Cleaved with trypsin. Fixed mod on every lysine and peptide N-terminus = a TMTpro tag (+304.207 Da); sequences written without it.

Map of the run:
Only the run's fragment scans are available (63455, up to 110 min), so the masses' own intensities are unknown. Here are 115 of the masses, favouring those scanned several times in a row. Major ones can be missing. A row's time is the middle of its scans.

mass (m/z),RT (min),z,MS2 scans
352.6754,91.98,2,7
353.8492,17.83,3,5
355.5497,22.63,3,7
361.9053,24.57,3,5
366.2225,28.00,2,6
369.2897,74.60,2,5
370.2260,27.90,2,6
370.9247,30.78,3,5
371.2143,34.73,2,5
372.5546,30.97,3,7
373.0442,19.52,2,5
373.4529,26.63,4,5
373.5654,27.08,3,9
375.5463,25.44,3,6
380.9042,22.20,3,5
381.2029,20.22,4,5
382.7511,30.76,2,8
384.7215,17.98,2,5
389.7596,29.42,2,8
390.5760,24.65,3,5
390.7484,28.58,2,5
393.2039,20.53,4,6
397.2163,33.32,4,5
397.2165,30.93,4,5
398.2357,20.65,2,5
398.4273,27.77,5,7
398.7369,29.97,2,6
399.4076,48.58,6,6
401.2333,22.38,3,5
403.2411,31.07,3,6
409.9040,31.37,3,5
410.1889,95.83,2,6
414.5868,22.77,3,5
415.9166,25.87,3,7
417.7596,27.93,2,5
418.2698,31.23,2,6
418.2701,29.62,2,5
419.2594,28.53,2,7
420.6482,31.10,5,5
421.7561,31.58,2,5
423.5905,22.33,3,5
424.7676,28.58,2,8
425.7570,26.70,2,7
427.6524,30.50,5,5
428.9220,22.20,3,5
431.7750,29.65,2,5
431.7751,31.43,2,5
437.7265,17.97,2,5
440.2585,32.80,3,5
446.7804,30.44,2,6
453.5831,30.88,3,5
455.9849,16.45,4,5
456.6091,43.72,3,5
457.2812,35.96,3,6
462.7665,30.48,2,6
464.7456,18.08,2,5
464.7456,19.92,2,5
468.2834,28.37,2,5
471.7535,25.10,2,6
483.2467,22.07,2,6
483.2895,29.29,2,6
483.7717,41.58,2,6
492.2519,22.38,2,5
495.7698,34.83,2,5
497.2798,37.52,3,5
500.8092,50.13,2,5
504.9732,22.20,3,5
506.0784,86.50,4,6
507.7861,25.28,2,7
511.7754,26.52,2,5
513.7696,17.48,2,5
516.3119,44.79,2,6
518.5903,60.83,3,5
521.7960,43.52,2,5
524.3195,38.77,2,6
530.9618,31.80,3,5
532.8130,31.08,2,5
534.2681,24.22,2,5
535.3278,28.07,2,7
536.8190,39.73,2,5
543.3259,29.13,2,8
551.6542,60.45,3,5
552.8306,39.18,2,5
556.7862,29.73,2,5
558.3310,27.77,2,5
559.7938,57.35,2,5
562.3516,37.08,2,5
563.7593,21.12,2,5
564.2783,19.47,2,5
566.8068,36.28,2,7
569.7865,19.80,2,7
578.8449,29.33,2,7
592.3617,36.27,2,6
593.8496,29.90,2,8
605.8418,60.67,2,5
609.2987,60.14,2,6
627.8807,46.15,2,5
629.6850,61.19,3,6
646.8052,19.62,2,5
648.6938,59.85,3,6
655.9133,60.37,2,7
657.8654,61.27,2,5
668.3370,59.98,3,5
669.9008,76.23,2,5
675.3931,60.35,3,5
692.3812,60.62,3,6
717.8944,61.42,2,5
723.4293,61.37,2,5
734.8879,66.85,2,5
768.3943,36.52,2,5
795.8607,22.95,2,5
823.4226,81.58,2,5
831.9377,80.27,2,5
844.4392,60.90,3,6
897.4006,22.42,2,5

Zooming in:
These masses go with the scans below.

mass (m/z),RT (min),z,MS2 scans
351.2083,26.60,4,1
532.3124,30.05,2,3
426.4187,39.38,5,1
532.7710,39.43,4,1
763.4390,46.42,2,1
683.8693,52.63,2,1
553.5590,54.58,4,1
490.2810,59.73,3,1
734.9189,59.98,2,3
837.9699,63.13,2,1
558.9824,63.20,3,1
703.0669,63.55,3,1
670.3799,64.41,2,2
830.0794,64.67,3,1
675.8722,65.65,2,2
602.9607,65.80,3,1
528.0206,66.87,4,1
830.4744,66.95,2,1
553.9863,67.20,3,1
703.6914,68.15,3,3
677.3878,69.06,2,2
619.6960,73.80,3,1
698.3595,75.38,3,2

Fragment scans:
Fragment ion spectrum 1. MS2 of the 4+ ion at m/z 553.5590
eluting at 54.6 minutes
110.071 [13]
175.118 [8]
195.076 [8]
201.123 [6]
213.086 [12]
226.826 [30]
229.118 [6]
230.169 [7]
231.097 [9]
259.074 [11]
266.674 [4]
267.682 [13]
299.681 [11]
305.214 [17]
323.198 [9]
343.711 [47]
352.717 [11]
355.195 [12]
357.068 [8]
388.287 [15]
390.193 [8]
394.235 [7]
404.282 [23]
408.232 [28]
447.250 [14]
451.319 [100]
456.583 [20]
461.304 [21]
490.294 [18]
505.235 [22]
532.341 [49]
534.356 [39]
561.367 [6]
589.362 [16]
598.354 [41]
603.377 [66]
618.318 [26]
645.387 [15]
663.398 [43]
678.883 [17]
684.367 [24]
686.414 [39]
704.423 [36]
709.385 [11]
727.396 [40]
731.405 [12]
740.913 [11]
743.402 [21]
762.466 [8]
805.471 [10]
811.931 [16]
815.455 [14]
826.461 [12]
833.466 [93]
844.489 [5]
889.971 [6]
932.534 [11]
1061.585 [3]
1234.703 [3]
Proposed sequence: QGVHELRNEILLSNER
Chance of being right: 0.99
Explained peaks: 175.118 is y1, 505.235 is y4, 618.318 is y5, 731.405 is y6, 844.489 is y7, 678.883 is y11²⁺, 743.402 is y12²⁺, 811.931 is y13²⁺, 889.971 is y15²⁺, 490.294 is b2, 589.362 is b3, 684.367 is b9²⁺, 456.583 is b9³⁺, 740.913 is b10²⁺, 709.385 is b4-NH3, 355.195 is b4-NH3²⁺, 561.367 is a3, 110.071 is imm. H, 305.214 is intact tag
Likely co-fragmented peptide: VGAATEVEM[Oxidation]K (3+, m/z 553.65): 451.319 is y1, 461.304 is b2, 532.341 is b3, 598.354 is y2, 603.377 is b4, 704.423 is b5, 727.396 is y3, 826.461 is y4, 833.466 is b6, 932.534 is b7

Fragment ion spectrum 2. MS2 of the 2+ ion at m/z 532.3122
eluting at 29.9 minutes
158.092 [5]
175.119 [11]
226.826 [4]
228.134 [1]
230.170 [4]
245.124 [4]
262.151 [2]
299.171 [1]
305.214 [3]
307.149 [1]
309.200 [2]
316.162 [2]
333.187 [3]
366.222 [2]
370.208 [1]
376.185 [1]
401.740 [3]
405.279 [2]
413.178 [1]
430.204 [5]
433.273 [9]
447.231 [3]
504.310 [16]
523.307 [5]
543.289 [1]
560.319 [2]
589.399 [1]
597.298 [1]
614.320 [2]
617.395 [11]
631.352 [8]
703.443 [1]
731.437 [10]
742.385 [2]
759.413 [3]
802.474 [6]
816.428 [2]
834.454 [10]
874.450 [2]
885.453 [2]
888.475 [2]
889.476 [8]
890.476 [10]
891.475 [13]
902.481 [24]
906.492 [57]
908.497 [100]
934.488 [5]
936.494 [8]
Proposed sequence: QALNASR
Chance of being right: 0.99
Explained peaks: 175.119 is y1, 262.151 is y2, 333.187 is y3, 447.231 is y4, 560.319 is y5, 631.352 is y6, 433.273 is b1, 504.310 is b2, 617.395 is b3, 731.437 is b4, 802.474 is b5, 158.092 is y1-NH3, 245.124 is y2-NH3, 316.162 is y3-NH3, 430.204 is y4-NH3, 543.289 is y5-NH3, 614.320 is y6-NH3, 405.279 is a1, 589.399 is a3, 703.443 is a4, 523.307 is precursor-H2O²⁺, 299.171 is int(ALN), 370.208 is int(ALNA), 305.214 is intact tag

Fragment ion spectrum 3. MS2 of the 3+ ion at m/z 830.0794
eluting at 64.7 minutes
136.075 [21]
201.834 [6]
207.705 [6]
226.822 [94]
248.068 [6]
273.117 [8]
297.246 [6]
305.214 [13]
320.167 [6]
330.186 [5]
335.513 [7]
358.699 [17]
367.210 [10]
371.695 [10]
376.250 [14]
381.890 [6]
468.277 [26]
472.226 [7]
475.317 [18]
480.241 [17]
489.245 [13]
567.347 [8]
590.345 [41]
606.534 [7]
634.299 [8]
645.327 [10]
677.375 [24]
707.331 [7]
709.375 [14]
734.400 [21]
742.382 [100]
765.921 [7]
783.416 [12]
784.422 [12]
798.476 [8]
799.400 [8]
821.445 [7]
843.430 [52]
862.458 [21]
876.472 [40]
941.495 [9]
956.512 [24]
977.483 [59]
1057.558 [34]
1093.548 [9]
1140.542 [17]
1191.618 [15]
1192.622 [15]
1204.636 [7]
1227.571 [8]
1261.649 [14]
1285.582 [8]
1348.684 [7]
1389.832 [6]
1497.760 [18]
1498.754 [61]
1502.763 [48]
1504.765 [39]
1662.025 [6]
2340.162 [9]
Proposed sequence: AVDSGQDYSGFTLTPSAQSPR
Chance of being right: 0.99
Explained peaks: 645.327 is y6, 742.382 is y7, 371.695 is y7²⁺, 843.430 is y8, 956.512 is y9, 1057.558 is y10, 1204.636 is y11, 1261.649 is y12, 1348.684 is y13, 376.250 is b1, 475.317 is b2, 590.345 is b3, 677.375 is b4, 734.400 is b5, 862.458 is b6, 977.483 is b7, 1140.542 is b8, 1227.571 is b9, 273.117 is int(SGQ), 136.075 is imm. Y, 305.214 is intact tag

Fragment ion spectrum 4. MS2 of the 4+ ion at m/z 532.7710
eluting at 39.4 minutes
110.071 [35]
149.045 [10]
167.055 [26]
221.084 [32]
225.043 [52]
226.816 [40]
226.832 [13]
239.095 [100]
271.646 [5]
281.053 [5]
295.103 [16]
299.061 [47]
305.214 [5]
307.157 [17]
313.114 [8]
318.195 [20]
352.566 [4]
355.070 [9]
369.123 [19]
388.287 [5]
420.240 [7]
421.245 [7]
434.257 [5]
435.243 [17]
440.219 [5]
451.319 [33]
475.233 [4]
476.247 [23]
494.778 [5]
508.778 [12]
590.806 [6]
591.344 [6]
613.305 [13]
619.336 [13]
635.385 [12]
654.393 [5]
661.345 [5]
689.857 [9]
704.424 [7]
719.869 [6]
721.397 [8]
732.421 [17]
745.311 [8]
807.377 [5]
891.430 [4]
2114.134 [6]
Proposed sequence: EQGLHFYAAGHHATER
Chance of being right: 0.99
Explained peaks: 476.247 is y4, 613.305 is y5, 307.157 is y5²⁺, 475.233 is y9²⁺, 434.257 is b1, 619.336 is b3, 732.421 is b4, 435.243 is b5²⁺, 508.778 is b6²⁺, 661.345 is b9²⁺, 689.857 is b10²⁺, 591.344 is a3, 704.424 is a4, 110.071 is imm. H, 305.214 is intact tag

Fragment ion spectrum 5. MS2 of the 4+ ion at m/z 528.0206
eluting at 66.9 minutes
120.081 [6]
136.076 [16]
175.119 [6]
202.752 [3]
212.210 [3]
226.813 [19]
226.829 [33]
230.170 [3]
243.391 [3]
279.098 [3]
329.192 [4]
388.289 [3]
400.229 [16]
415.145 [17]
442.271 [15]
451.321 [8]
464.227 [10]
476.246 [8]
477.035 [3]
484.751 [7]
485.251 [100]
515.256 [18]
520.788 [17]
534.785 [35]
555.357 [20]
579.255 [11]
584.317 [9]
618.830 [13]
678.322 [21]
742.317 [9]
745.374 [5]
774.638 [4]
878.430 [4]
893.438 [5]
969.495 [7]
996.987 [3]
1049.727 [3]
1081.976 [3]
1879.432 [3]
Proposed sequence: HLPDSDVVSIYDAAM[Oxidation]R
Chance of being right: 0.99
Explained peaks: 175.119 is y1, 464.227 is y4, 579.255 is y5, 742.317 is y6, 442.271 is b1, 555.357 is b2, 969.495 is b6, 485.251 is b6²⁺, 534.785 is b7²⁺, 584.317 is b8²⁺, 329.192 is y3-CH4SO, 400.229 is y4-CH4SO, 515.256 is y5-CH4SO, 678.322 is y6-CH4SO, 878.430 is y8-CH4SO, 476.246 is b6-H2O²⁺, 618.830 is b9-H2O²⁺, 279.098 is int(YD), 415.145 is int(PDSD), 136.076 is imm. Y

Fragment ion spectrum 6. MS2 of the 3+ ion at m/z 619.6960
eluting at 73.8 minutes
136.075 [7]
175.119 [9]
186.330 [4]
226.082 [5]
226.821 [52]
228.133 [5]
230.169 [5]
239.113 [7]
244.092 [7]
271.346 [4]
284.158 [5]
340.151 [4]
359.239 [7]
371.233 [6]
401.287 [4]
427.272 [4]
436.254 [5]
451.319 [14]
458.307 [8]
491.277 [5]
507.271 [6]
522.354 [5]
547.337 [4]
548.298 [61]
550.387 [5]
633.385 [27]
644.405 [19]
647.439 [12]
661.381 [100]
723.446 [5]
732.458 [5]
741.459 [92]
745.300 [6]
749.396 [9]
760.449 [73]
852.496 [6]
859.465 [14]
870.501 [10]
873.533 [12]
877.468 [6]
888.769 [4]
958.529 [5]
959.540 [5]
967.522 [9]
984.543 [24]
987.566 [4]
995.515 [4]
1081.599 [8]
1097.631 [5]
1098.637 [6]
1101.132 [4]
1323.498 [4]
Proposed sequence: GQ[Deamidated]GIVLNEPSVVAIR
Chance of being right: 0.98
Explained peaks: 175.119 is y1, 359.239 is y3, 458.307 is y4, 644.405 is y6, 741.459 is y7, 371.233 is y7²⁺, 870.501 is y8, 984.543 is y9, 1097.631 is y10, 491.277 is b2, 548.298 is b3, 661.381 is b4, 760.449 is b5, 873.533 is b6, 723.446 is y7-H2O, 852.496 is y8-H2O, 967.522 is y9-NH3, 633.385 is a4, 732.458 is a5, 226.082 is int(NE-H2O), 228.133 is int(LN), 244.092 is int(NE), 284.158 is int(PSV), 1098.637 is y10 isotope

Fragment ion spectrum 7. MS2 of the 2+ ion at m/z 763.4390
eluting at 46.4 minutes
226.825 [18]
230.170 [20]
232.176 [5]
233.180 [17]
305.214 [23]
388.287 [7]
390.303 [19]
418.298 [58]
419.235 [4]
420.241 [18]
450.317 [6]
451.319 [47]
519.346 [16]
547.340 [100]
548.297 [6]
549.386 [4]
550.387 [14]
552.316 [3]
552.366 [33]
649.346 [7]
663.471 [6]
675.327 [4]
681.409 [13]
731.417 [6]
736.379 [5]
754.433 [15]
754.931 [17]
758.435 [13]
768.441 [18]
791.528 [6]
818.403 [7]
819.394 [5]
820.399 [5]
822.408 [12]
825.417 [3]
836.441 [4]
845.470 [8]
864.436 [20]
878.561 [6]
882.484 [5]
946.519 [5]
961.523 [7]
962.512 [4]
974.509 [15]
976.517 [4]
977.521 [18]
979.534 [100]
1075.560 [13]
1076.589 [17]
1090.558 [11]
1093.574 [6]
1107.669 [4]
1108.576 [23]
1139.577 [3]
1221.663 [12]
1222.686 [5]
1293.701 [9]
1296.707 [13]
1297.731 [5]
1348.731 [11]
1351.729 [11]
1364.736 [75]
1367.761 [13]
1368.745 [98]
Proposed sequence: LEPNSETK
Chance of being right: 0.99
Explained peaks: 451.319 is y1, 552.366 is y2, 681.409 is y3, 768.441 is y4, 882.484 is y5, 979.534 is y6, 1108.576 is y7, 418.298 is b1, 547.340 is b2, 758.435 is b4, 845.470 is b5, 974.509 is b6, 1075.560 is b7, 961.523 is y6-H2O, 962.512 is y6-NH3, 1090.558 is y7-H2O, 390.303 is a1, 519.346 is a2, 946.519 is a6, 754.433 is precursor-H2O²⁺, 754.931 is precursor-NH3²⁺, 305.214 is intact tag
Likely co-fragmented peptide: DQTSQIVK (2+, m/z 763.96): 548.297 is b2, 550.387 is y2, 649.346 is b3, 663.471 is y3, 736.379 is b4, 791.528 is y4, 864.436 is b5, 878.561 is y5, 977.521 is b6, 1076.589 is b7, 1107.669 is y7

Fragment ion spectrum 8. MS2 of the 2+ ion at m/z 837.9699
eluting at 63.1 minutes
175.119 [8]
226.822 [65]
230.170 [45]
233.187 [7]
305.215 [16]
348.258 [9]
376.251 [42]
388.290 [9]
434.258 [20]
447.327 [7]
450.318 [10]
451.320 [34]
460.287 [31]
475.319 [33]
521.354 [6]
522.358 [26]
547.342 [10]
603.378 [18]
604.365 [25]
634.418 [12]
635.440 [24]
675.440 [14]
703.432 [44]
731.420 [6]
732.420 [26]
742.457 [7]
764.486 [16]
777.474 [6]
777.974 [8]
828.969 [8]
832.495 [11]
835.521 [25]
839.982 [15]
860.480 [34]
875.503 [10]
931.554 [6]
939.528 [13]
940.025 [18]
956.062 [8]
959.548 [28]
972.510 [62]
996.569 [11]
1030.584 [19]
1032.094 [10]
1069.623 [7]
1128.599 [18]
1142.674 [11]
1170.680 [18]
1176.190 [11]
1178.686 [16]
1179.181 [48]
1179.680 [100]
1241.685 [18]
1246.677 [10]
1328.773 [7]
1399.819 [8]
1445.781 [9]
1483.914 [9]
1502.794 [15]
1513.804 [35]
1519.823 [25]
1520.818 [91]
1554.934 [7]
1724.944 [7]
Proposed sequence: ELGVPASAADITAR
Chance of being right: 0.90
Explained peaks: 175.119 is y1, 460.287 is y4, 972.510 is y10, 1128.599 is y12, 1241.685 is y13, 434.258 is b1, 547.342 is b2, 604.365 is b3, 703.432 is b4, 675.440 is a4, 828.969 is precursor-H2O²⁺, 305.215 is intact tag

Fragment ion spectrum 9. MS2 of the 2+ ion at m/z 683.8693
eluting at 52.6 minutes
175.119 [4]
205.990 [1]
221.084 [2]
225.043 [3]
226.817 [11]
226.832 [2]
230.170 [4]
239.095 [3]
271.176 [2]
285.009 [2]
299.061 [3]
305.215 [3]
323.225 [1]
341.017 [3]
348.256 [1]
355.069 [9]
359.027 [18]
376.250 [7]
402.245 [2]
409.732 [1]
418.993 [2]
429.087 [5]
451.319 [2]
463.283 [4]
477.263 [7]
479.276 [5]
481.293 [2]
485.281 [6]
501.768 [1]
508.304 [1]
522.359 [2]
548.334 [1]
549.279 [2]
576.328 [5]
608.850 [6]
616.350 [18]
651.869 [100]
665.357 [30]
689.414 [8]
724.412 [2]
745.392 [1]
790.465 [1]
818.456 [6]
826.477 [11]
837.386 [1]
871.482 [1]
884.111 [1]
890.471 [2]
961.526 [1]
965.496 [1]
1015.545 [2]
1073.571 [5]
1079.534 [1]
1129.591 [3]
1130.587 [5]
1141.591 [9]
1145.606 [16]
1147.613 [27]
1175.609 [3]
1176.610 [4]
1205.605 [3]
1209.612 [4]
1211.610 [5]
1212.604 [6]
Proposed sequence: GDVLEM[Oxidation]NIR
Chance of being right: 0.90
Explained peaks: 175.119 is y1, 402.245 is y3, 549.279 is y4, 890.471 is y7, 477.263 is b2, 576.328 is b3, 689.414 is b4, 818.456 is b5, 965.496 is b6, 1079.534 is b7, 271.176 is y2-NH3, 485.281 is y4-CH4SO, 826.477 is y7-CH4SO, 548.334 is a3, 790.465 is a5, 651.869 is precursor-CH4SO²⁺, 305.215 is intact tag

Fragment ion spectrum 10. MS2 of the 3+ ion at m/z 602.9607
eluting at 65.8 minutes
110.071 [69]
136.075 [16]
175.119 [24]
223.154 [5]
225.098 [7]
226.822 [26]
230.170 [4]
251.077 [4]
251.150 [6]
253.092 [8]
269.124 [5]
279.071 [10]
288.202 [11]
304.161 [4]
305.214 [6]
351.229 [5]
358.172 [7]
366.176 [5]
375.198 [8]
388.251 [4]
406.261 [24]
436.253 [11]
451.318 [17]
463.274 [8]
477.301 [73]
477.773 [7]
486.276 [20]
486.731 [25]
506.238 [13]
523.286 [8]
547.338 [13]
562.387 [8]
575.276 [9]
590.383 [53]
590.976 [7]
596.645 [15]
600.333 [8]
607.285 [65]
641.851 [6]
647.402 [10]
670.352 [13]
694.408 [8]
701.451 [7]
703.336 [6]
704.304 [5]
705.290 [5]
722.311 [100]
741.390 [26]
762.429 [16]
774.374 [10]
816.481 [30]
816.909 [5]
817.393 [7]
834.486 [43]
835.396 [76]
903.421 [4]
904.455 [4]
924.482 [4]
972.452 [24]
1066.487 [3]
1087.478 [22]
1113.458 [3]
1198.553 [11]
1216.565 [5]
Proposed sequence: MSFAYEAQGDDLR
Chance of being right: 0.90
Explained peaks: 175.119 is y1, 288.202 is y2, 575.276 is y5, 703.336 is y6, 774.374 is y7, 903.421 is y8, 1066.487 is y9, 436.253 is b1, 523.286 is b2, 670.352 is b3, 741.390 is b4, 904.455 is b5, 136.075 is imm. Y, 305.214 is intact tag

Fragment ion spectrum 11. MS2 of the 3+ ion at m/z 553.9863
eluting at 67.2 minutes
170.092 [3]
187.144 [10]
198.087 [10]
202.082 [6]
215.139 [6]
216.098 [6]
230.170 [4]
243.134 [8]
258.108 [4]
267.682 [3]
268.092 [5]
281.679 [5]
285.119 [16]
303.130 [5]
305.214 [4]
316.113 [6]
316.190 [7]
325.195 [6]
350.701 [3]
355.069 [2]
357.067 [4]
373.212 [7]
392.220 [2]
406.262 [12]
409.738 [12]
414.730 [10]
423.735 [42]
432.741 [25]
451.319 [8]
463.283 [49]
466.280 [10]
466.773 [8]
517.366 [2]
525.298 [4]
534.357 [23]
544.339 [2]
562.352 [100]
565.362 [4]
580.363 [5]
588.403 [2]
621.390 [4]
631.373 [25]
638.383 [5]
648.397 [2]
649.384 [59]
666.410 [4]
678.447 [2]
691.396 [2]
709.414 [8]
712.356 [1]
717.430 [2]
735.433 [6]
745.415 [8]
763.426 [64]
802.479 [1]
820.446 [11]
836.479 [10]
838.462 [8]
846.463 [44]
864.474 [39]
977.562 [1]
Proposed sequence: YGIAEIEEK
Chance of being right: 0.99
Explained peaks: 451.319 is y1, 580.363 is y2, 525.298 is b2, 638.383 is b3, 709.414 is b4, 838.462 is b5, 562.352 is y2-H2O, 281.679 is y2-H2O²⁺, 691.396 is y3-H2O, 820.446 is b5-H2O, 305.214 is intact tag

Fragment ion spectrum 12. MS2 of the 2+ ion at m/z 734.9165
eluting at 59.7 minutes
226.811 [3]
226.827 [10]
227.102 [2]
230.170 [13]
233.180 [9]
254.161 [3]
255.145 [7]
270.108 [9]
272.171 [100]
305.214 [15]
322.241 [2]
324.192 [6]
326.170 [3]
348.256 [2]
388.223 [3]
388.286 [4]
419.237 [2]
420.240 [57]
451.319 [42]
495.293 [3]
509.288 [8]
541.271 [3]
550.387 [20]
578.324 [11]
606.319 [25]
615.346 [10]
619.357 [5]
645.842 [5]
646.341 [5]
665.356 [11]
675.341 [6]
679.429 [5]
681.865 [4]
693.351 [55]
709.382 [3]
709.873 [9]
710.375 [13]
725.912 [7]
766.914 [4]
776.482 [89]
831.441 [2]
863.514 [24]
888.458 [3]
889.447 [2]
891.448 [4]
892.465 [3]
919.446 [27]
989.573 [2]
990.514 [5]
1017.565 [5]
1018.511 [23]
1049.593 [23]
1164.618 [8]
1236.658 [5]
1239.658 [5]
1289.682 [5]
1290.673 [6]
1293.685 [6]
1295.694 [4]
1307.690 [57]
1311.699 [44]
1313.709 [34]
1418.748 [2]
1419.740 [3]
Proposed sequence: DWSPEVK
Chance of being right: 0.99
Explained peaks: 451.319 is y1, 550.387 is y2, 679.429 is y3, 776.482 is y4, 863.514 is y5, 1049.593 is y6, 420.240 is b1, 606.319 is b2, 693.351 is b3, 919.446 is b5, 1018.511 is b6, 675.341 is b3-H2O, 578.324 is a2, 665.356 is a3, 891.448 is a5, 990.514 is a6, 725.912 is precursor-H2O²⁺, 227.102 is int(PE), 326.170 is int(PEV), 305.214 is intact tag

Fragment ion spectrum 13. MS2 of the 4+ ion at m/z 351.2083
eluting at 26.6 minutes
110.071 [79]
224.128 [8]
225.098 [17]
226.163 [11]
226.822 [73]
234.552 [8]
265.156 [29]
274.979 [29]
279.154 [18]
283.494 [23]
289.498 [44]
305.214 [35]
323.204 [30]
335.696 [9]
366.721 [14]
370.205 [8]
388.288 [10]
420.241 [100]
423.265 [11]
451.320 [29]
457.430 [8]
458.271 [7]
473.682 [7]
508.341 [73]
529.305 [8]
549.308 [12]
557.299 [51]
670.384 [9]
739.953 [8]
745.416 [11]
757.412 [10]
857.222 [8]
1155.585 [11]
Proposed sequence: DHISHGK
Chance of being right: 0.99
Explained peaks: 451.320 is y1, 226.163 is y1²⁺, 508.341 is y2, 323.204 is y3²⁺, 366.721 is y4²⁺, 423.265 is y5²⁺, 420.241 is b1, 557.299 is b2, 279.154 is b2²⁺, 670.384 is b3, 335.696 is b3²⁺, 757.412 is b4, 370.205 is b4-H2O²⁺, 529.305 is a2, 225.098 is int(SH), 110.071 is imm. H, 305.214 is intact tag

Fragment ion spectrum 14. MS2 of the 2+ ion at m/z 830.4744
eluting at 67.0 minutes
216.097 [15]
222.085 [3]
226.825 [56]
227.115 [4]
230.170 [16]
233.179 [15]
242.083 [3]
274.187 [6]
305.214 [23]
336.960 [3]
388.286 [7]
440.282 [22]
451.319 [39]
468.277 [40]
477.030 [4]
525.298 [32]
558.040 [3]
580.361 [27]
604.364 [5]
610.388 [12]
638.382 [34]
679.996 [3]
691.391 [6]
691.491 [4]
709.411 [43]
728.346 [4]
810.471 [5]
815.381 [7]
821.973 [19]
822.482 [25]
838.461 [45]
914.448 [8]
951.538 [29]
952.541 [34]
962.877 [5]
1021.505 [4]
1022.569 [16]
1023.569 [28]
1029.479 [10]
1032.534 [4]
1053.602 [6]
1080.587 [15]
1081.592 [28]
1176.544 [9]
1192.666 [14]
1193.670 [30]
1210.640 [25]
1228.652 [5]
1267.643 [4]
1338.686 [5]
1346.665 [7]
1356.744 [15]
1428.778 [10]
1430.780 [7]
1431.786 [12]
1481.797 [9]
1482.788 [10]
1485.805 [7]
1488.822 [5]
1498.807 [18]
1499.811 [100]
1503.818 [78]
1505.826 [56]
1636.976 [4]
Same neutral mass as scan 11, in a different charge state and at about the same time. Recurring here: scan 11's b2, b3, b5, y1 and y2.
Proposed sequence: YGIAEIEEK
Chance of being right: 0.99
Explained peaks: 451.319 is y1, 580.361 is y2, 822.482 is y4, 1022.569 is y6, 1192.666 is y8, 468.277 is b1, 525.298 is b2, 638.382 is b3, 838.461 is b5, 951.538 is b6, 1080.587 is b7, 691.391 is y3-H2O, 440.282 is a1, 610.388 is a3, 810.471 is a5, 305.214 is intact tag, 952.541 is b6 isotope

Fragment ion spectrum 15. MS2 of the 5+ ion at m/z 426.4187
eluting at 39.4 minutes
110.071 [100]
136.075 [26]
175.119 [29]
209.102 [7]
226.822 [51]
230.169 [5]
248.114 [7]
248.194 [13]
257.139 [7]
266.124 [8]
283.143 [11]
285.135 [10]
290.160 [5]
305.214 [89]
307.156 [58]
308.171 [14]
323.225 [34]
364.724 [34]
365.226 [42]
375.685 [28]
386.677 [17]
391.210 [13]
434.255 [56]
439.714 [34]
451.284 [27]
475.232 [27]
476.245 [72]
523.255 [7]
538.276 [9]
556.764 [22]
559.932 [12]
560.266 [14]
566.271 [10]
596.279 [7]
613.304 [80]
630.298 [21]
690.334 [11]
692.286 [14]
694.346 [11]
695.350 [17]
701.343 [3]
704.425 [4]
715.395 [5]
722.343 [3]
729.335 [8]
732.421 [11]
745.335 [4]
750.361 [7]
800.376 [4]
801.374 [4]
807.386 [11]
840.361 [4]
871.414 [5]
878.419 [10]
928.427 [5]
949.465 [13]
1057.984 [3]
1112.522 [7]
The same neutral mass as scan 4, at another charge and at about the same time. The peaks in common include that scan's b1, b4, y4, y5, y5²⁺ and y9²⁺.
Proposed sequence: EQGLHFYAAGHHATER
Chance of being right: 0.99
Explained peaks: 175.119 is y1, 476.245 is y4, 613.304 is y5, 307.156 is y5²⁺, 750.361 is y6, 375.685 is y6²⁺, 807.386 is y7, 878.419 is y8, 439.714 is y8²⁺, 949.465 is y9, 475.232 is y9²⁺, 1112.522 is y10, 556.764 is y10²⁺, 630.298 is y11²⁺, 434.255 is b1, 732.421 is b4, 596.279 is y5-NH3, 715.395 is b4-NH3, 704.425 is a4, 209.102 is int(HA), 257.139 is int(HF-CO), 266.124 is int(AGH), 285.135 is int(HF), 308.171 is int(GLH), 110.071 is imm. H, 136.075 is imm. Y, 305.214 is intact tag

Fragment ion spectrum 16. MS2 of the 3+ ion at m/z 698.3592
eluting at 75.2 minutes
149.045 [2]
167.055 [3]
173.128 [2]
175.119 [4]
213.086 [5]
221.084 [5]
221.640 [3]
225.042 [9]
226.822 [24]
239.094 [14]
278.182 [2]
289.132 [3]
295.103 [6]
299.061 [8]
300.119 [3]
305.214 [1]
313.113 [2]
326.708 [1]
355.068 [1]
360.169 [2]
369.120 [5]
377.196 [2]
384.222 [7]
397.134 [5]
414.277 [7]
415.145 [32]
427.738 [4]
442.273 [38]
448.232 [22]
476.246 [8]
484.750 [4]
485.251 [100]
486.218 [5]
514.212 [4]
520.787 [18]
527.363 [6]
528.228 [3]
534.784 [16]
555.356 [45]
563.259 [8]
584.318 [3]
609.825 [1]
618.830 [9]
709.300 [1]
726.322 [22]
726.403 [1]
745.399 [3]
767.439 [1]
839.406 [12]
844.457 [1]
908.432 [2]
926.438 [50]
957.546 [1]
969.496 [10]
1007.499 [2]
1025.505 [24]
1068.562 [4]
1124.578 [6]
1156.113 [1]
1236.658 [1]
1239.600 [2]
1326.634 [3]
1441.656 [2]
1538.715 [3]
Compared with scan 5, this peptide measures about 16.00 Da lighter. Recurring here: that scan's b1, b2, b6, b6²⁺, b7²⁺, b8²⁺ and y1. Moved by the same mass: that scan's y4 to 448.232, y5 to 563.259, y6 to 726.322.
Proposed sequence: HLPDSDVVSIYDAAMR
Chance of being right: 0.99
Explained peaks: 175.119 is y1, 377.196 is y3, 448.232 is y4, 563.259 is y5, 726.322 is y6, 839.406 is y7, 926.438 is y8, 1025.505 is y9, 1124.578 is y10, 1239.600 is y11, 1326.634 is y12, 1441.656 is y13, 1538.715 is y14, 442.273 is b1, 221.640 is b1²⁺, 555.356 is b2, 278.182 is b2²⁺, 326.708 is b3²⁺, 767.439 is b4, 384.222 is b4²⁺, 427.738 is b5²⁺, 969.496 is b6, 485.251 is b6²⁺, 1068.562 is b7, 534.784 is b7²⁺, 584.318 is b8²⁺, 289.132 is y2-NH3, 360.169 is y3-NH3, 709.300 is y6-NH3, 908.432 is y8-H2O, 1007.499 is y9-H2O, 476.246 is b6-H2O²⁺, 1236.658 is b9-H2O, 618.830 is b9-H2O²⁺, 414.277 is a1, 527.363 is a2, 213.086 is int(PD), 300.119 is int(PDS), 415.145 is int(PDSD), 514.212 is int(PDSDV), 305.214 is intact tag

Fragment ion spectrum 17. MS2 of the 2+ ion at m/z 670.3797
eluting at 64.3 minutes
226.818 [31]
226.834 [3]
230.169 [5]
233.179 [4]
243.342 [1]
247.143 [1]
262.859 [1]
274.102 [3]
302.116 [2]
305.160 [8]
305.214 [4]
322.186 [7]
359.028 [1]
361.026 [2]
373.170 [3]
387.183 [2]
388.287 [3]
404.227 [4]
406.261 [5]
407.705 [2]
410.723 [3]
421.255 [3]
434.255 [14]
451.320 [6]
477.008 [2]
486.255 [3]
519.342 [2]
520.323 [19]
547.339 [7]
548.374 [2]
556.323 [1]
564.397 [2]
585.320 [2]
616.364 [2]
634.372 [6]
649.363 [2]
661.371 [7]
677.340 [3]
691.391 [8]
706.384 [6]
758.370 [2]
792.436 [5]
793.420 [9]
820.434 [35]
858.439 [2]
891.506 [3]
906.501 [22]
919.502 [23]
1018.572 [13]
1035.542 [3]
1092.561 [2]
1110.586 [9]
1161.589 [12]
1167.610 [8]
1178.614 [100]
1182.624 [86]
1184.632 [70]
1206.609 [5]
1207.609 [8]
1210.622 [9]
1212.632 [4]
Proposed sequence: ELSGEVVFR
Chance of being right: 0.99
Explained peaks: 322.186 is y2, 421.255 is y3, 520.323 is y4, 649.363 is y5, 706.384 is y6, 793.420 is y7, 906.501 is y8, 434.255 is b1, 547.339 is b2, 634.372 is b3, 691.391 is b4, 820.434 is b5, 919.502 is b6, 1018.572 is b7, 305.160 is y2-NH3, 404.227 is y3-NH3, 616.364 is b3-H2O, 406.261 is a1, 519.342 is a2, 792.436 is a5, 891.506 is a6, 661.371 is precursor-H2O²⁺, 274.102 is int(SGE), 373.170 is int(SGEV), 387.183 is int(LSGE), 305.214 is intact tag

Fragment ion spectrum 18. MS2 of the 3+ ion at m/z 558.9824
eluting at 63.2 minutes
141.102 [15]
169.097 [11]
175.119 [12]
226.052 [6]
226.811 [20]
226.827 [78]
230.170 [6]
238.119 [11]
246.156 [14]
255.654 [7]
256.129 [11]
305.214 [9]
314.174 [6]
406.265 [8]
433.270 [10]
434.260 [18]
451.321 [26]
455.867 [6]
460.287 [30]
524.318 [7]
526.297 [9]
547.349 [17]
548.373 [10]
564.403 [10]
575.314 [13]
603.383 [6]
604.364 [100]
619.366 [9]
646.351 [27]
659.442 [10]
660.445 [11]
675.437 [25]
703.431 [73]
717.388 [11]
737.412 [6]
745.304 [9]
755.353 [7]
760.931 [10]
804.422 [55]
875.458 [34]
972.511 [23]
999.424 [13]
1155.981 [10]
Same neutral mass as scan 8, at another charge and at about the same time. Recurring here: that scan's b1, b3, b4, y1, y4 and y10.
Proposed sequence: ELGVPASAADITAR
Chance of being right: 0.99
Explained peaks: 175.119 is y1, 246.156 is y2, 460.287 is y4, 575.314 is y5, 646.351 is y6, 717.388 is y7, 804.422 is y8, 875.458 is y9, 972.511 is y10, 434.260 is b1, 604.364 is b3, 703.431 is b4, 406.265 is a1, 675.437 is a4, 141.102 is int(PA-CO), 169.097 is int(PA), 238.119 is int(PAS-H2O), 256.129 is int(PAS), 305.214 is intact tag

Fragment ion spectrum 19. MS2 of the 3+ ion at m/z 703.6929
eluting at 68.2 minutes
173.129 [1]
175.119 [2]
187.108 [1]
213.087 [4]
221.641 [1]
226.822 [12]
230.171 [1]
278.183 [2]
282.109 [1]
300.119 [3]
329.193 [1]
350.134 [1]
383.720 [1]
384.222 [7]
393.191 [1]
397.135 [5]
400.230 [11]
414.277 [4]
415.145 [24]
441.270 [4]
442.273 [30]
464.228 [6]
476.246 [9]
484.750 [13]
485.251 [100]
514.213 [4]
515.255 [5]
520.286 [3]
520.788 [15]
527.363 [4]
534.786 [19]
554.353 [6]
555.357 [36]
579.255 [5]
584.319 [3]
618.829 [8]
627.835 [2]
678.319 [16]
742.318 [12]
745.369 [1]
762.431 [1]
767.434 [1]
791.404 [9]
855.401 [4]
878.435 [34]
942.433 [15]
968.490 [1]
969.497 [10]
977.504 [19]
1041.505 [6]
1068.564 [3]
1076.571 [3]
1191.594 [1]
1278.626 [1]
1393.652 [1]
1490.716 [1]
Same neutral mass as scan 5, at another charge. The peaks in common include scan 5's b6, b6²⁺, b7²⁺, b8²⁺, y1, y4, y5 and y6.
Proposed sequence: HLPDSDVVSIYDAAM[Oxidation]R
Chance of being right: 0.99
Explained peaks: 175.119 is y1, 393.191 is y3, 464.228 is y4, 579.255 is y5, 742.318 is y6, 855.401 is y7, 942.433 is y8, 1041.505 is y9, 442.273 is b1, 221.641 is b1²⁺, 555.357 is b2, 278.183 is b2²⁺, 767.434 is b4, 384.222 is b4²⁺, 969.497 is b6, 485.251 is b6²⁺, 1068.564 is b7, 534.786 is b7²⁺, 584.319 is b8²⁺, 627.835 is b9²⁺, 329.193 is y3-CH4SO, 400.230 is y4-CH4SO, 515.255 is y5-CH4SO, 678.319 is y6-CH4SO, 791.404 is y7-CH4SO, 878.435 is y8-CH4SO, 977.504 is y9-CH4SO, 1076.571 is y10-CH4SO, 1191.594 is y11-CH4SO, 1278.626 is y12-CH4SO, 1393.652 is y13-CH4SO, 1490.716 is y14-CH4SO, 476.246 is b6-H2O²⁺, 618.829 is b9-H2O²⁺, 414.277 is a1, 527.363 is a2, 187.108 is int(VS), 213.087 is int(PD), 282.109 is int(PDS-H2O), 300.119 is int(PDS), 350.134 is int(YDA), 415.145 is int(PDSD), 514.213 is int(PDSDV)

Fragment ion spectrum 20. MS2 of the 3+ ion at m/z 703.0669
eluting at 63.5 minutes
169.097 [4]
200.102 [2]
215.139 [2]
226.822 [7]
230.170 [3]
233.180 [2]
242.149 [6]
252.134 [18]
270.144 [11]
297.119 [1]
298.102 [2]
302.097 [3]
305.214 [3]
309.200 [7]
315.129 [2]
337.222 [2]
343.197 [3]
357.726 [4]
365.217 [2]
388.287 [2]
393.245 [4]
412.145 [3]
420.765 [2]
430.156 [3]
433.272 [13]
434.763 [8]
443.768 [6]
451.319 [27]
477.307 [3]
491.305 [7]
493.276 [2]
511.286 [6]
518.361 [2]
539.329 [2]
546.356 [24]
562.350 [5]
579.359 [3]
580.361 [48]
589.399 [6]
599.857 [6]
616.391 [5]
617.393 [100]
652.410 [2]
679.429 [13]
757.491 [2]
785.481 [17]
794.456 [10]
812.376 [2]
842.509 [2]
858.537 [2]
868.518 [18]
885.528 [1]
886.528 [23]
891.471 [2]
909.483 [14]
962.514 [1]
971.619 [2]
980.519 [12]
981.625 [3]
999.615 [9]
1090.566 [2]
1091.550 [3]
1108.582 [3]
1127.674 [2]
Proposed sequence: QLAPATLQADDVEK
Chance of being right: 0.99
Explained peaks: 451.319 is y1, 580.361 is y2, 679.429 is y3, 794.456 is y4, 909.483 is y5, 980.519 is y6, 1108.582 is y7, 433.272 is b1, 546.356 is b2, 617.393 is b3, 785.481 is b5, 886.528 is b6, 999.615 is b7, 1127.674 is b8, 562.350 is y2-H2O, 891.471 is y5-H2O, 962.514 is y6-H2O, 1090.566 is y7-H2O, 1091.550 is y7-NH3, 868.518 is b6-H2O, 518.361 is a2, 589.399 is a3, 757.491 is a5, 858.537 is a6, 971.619 is a7, 169.097 is int(AP), 200.102 is int(QA), 215.139 is int(TL), 242.149 is int(LQ), 252.134 is int(PAT-H2O), 270.144 is int(PAT), 302.097 is int(ADD), 315.129 is int(QAD), 343.197 is int(TLQ), 430.156 is int(QADD), 511.286 is int(PATLQ), 305.214 is intact tag

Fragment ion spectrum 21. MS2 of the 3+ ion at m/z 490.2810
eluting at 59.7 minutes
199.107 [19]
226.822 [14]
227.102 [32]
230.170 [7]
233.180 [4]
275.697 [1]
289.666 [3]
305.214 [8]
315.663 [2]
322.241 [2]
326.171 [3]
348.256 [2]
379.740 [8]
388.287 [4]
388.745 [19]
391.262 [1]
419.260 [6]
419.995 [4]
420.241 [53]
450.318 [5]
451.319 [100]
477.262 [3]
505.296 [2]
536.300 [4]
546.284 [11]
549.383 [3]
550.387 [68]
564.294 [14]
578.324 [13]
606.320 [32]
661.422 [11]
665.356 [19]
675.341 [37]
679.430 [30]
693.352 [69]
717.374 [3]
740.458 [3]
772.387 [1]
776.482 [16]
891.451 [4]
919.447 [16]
The same neutral mass as scan 12, at another charge and at about the same time. Recurring here: that scan's b1, b2, b3, b5, y1, y2, y3 and y4.
Proposed sequence: DWSPEVK
Chance of being right: 0.99
Explained peaks: 451.319 is y1, 550.387 is y2, 275.697 is y2²⁺, 679.430 is y3, 776.482 is y4, 388.745 is y4²⁺, 420.241 is b1, 606.320 is b2, 693.352 is b3, 919.447 is b5, 661.422 is y3-H2O, 379.740 is y4-H2O²⁺, 675.341 is b3-H2O, 772.387 is b4-H2O, 578.324 is a2, 665.356 is a3, 891.451 is a5, 199.107 is int(PE-CO), 227.102 is int(PE), 326.171 is int(PEV), 305.214 is intact tag

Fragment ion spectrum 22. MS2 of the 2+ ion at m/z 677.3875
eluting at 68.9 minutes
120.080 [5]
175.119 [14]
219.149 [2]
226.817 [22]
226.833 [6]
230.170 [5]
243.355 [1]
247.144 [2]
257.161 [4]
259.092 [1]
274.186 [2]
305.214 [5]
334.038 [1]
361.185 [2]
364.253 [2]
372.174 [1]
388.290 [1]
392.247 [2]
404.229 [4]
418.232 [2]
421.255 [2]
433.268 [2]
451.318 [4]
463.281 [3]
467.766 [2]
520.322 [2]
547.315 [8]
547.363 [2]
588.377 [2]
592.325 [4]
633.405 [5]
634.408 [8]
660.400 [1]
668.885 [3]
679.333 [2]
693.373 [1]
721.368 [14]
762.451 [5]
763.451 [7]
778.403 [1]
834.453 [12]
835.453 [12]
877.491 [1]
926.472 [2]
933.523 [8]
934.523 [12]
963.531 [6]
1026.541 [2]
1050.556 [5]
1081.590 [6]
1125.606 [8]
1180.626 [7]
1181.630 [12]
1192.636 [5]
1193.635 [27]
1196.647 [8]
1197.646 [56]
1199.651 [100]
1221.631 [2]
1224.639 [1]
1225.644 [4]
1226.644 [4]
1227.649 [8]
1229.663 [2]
Proposed sequence: SAEELVFVR
Chance of being right: 0.99
Explained peaks: 175.119 is y1, 274.186 is y2, 421.255 is y3, 520.322 is y4, 633.405 is y5, 762.451 is y6, 392.247 is b1, 463.281 is b2, 592.325 is b3, 721.368 is b4, 834.453 is b5, 933.523 is b6, 257.161 is y2-NH3, 404.229 is y3-NH3, 364.253 is a1, 693.373 is a4, 668.885 is precursor-NH3²⁺, 120.080 is imm. F, 305.214 is intact tag, 835.453 is b5 isotope

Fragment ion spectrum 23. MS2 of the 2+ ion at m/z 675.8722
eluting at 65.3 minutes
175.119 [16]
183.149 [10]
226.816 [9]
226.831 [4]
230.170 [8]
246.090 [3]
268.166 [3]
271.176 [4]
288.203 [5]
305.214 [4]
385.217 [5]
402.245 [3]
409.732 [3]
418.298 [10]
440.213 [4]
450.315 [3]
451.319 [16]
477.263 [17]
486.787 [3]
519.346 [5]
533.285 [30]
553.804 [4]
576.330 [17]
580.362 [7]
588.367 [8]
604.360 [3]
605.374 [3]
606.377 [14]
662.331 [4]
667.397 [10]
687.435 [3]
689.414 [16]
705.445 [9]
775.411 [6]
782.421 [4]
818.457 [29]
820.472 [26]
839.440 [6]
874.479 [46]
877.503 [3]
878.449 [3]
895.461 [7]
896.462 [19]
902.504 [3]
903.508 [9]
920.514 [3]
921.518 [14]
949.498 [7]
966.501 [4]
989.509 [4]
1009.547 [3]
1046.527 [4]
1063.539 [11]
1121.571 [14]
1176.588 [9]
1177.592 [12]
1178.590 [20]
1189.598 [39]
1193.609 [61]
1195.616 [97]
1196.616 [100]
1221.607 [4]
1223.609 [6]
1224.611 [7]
Relative to scan 9, this peptide measures about 15.99 Da lighter. Recurring here: that scan's b2, b3, b4, b5, y1 and y3. Shifted by that mass: scan 9's b6 to 949.498, b7 to 1063.539, y4 to 533.285, y7 to 874.479.
Proposed sequence: GDVLEMNIR
Chance of being right: 0.99
Explained peaks: 175.119 is y1, 288.203 is y2, 402.245 is y3, 533.285 is y4, 662.331 is y5, 775.411 is y6, 874.479 is y7, 989.509 is y8, 477.263 is b2, 576.330 is b3, 689.414 is b4, 818.457 is b5, 949.498 is b6, 1063.539 is b7, 271.176 is y2-NH3, 385.217 is y3-NH3, 305.214 is intact tag
Likely co-fragmented peptide: ITSVDTPLGGDSEK (3+, m/z 676.38): 451.319 is y1, 519.346 is b2, 580.362 is y2, 606.377 is b3, 667.397 is y3, 705.445 is b4, 782.421 is y4, 820.472 is b5, 839.440 is y5, 896.462 is y6, 921.518 is b6, 1009.547 is y7

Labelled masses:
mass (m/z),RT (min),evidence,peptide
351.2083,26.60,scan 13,DHISHGK
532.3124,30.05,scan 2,QALNASR
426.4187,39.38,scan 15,EQGLHFYAAGHHATER
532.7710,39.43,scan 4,EQGLHFYAAGHHATER
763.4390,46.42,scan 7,LEPNSETK
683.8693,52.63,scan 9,GDVLEM[Oxidation]NIR
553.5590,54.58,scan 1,QGVHELRNEILLSNER
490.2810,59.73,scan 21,DWSPEVK
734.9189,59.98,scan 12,DWSPEVK
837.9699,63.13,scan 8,ELGVPASAADITAR
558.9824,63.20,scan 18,ELGVPASAADITAR
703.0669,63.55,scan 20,QLAPATLQADDVEK
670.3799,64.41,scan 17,ELSGEVVFR
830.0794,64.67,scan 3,AVDSGQDYSGFTLTPSAQSPR
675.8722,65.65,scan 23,GDVLEMNIR
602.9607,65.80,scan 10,MSFAYEAQGDDLR
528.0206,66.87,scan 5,HLPDSDVVSIYDAAM[Oxidation]R
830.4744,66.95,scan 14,YGIAEIEEK
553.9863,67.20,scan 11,YGIAEIEEK
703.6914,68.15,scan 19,HLPDSDVVSIYDAAM[Oxidation]R
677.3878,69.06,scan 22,SAEELVFVR
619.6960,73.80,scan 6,GQ[Deamidated]GIVLNEPSVVAIR
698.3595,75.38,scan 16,HLPDSDVVSIYDAAMR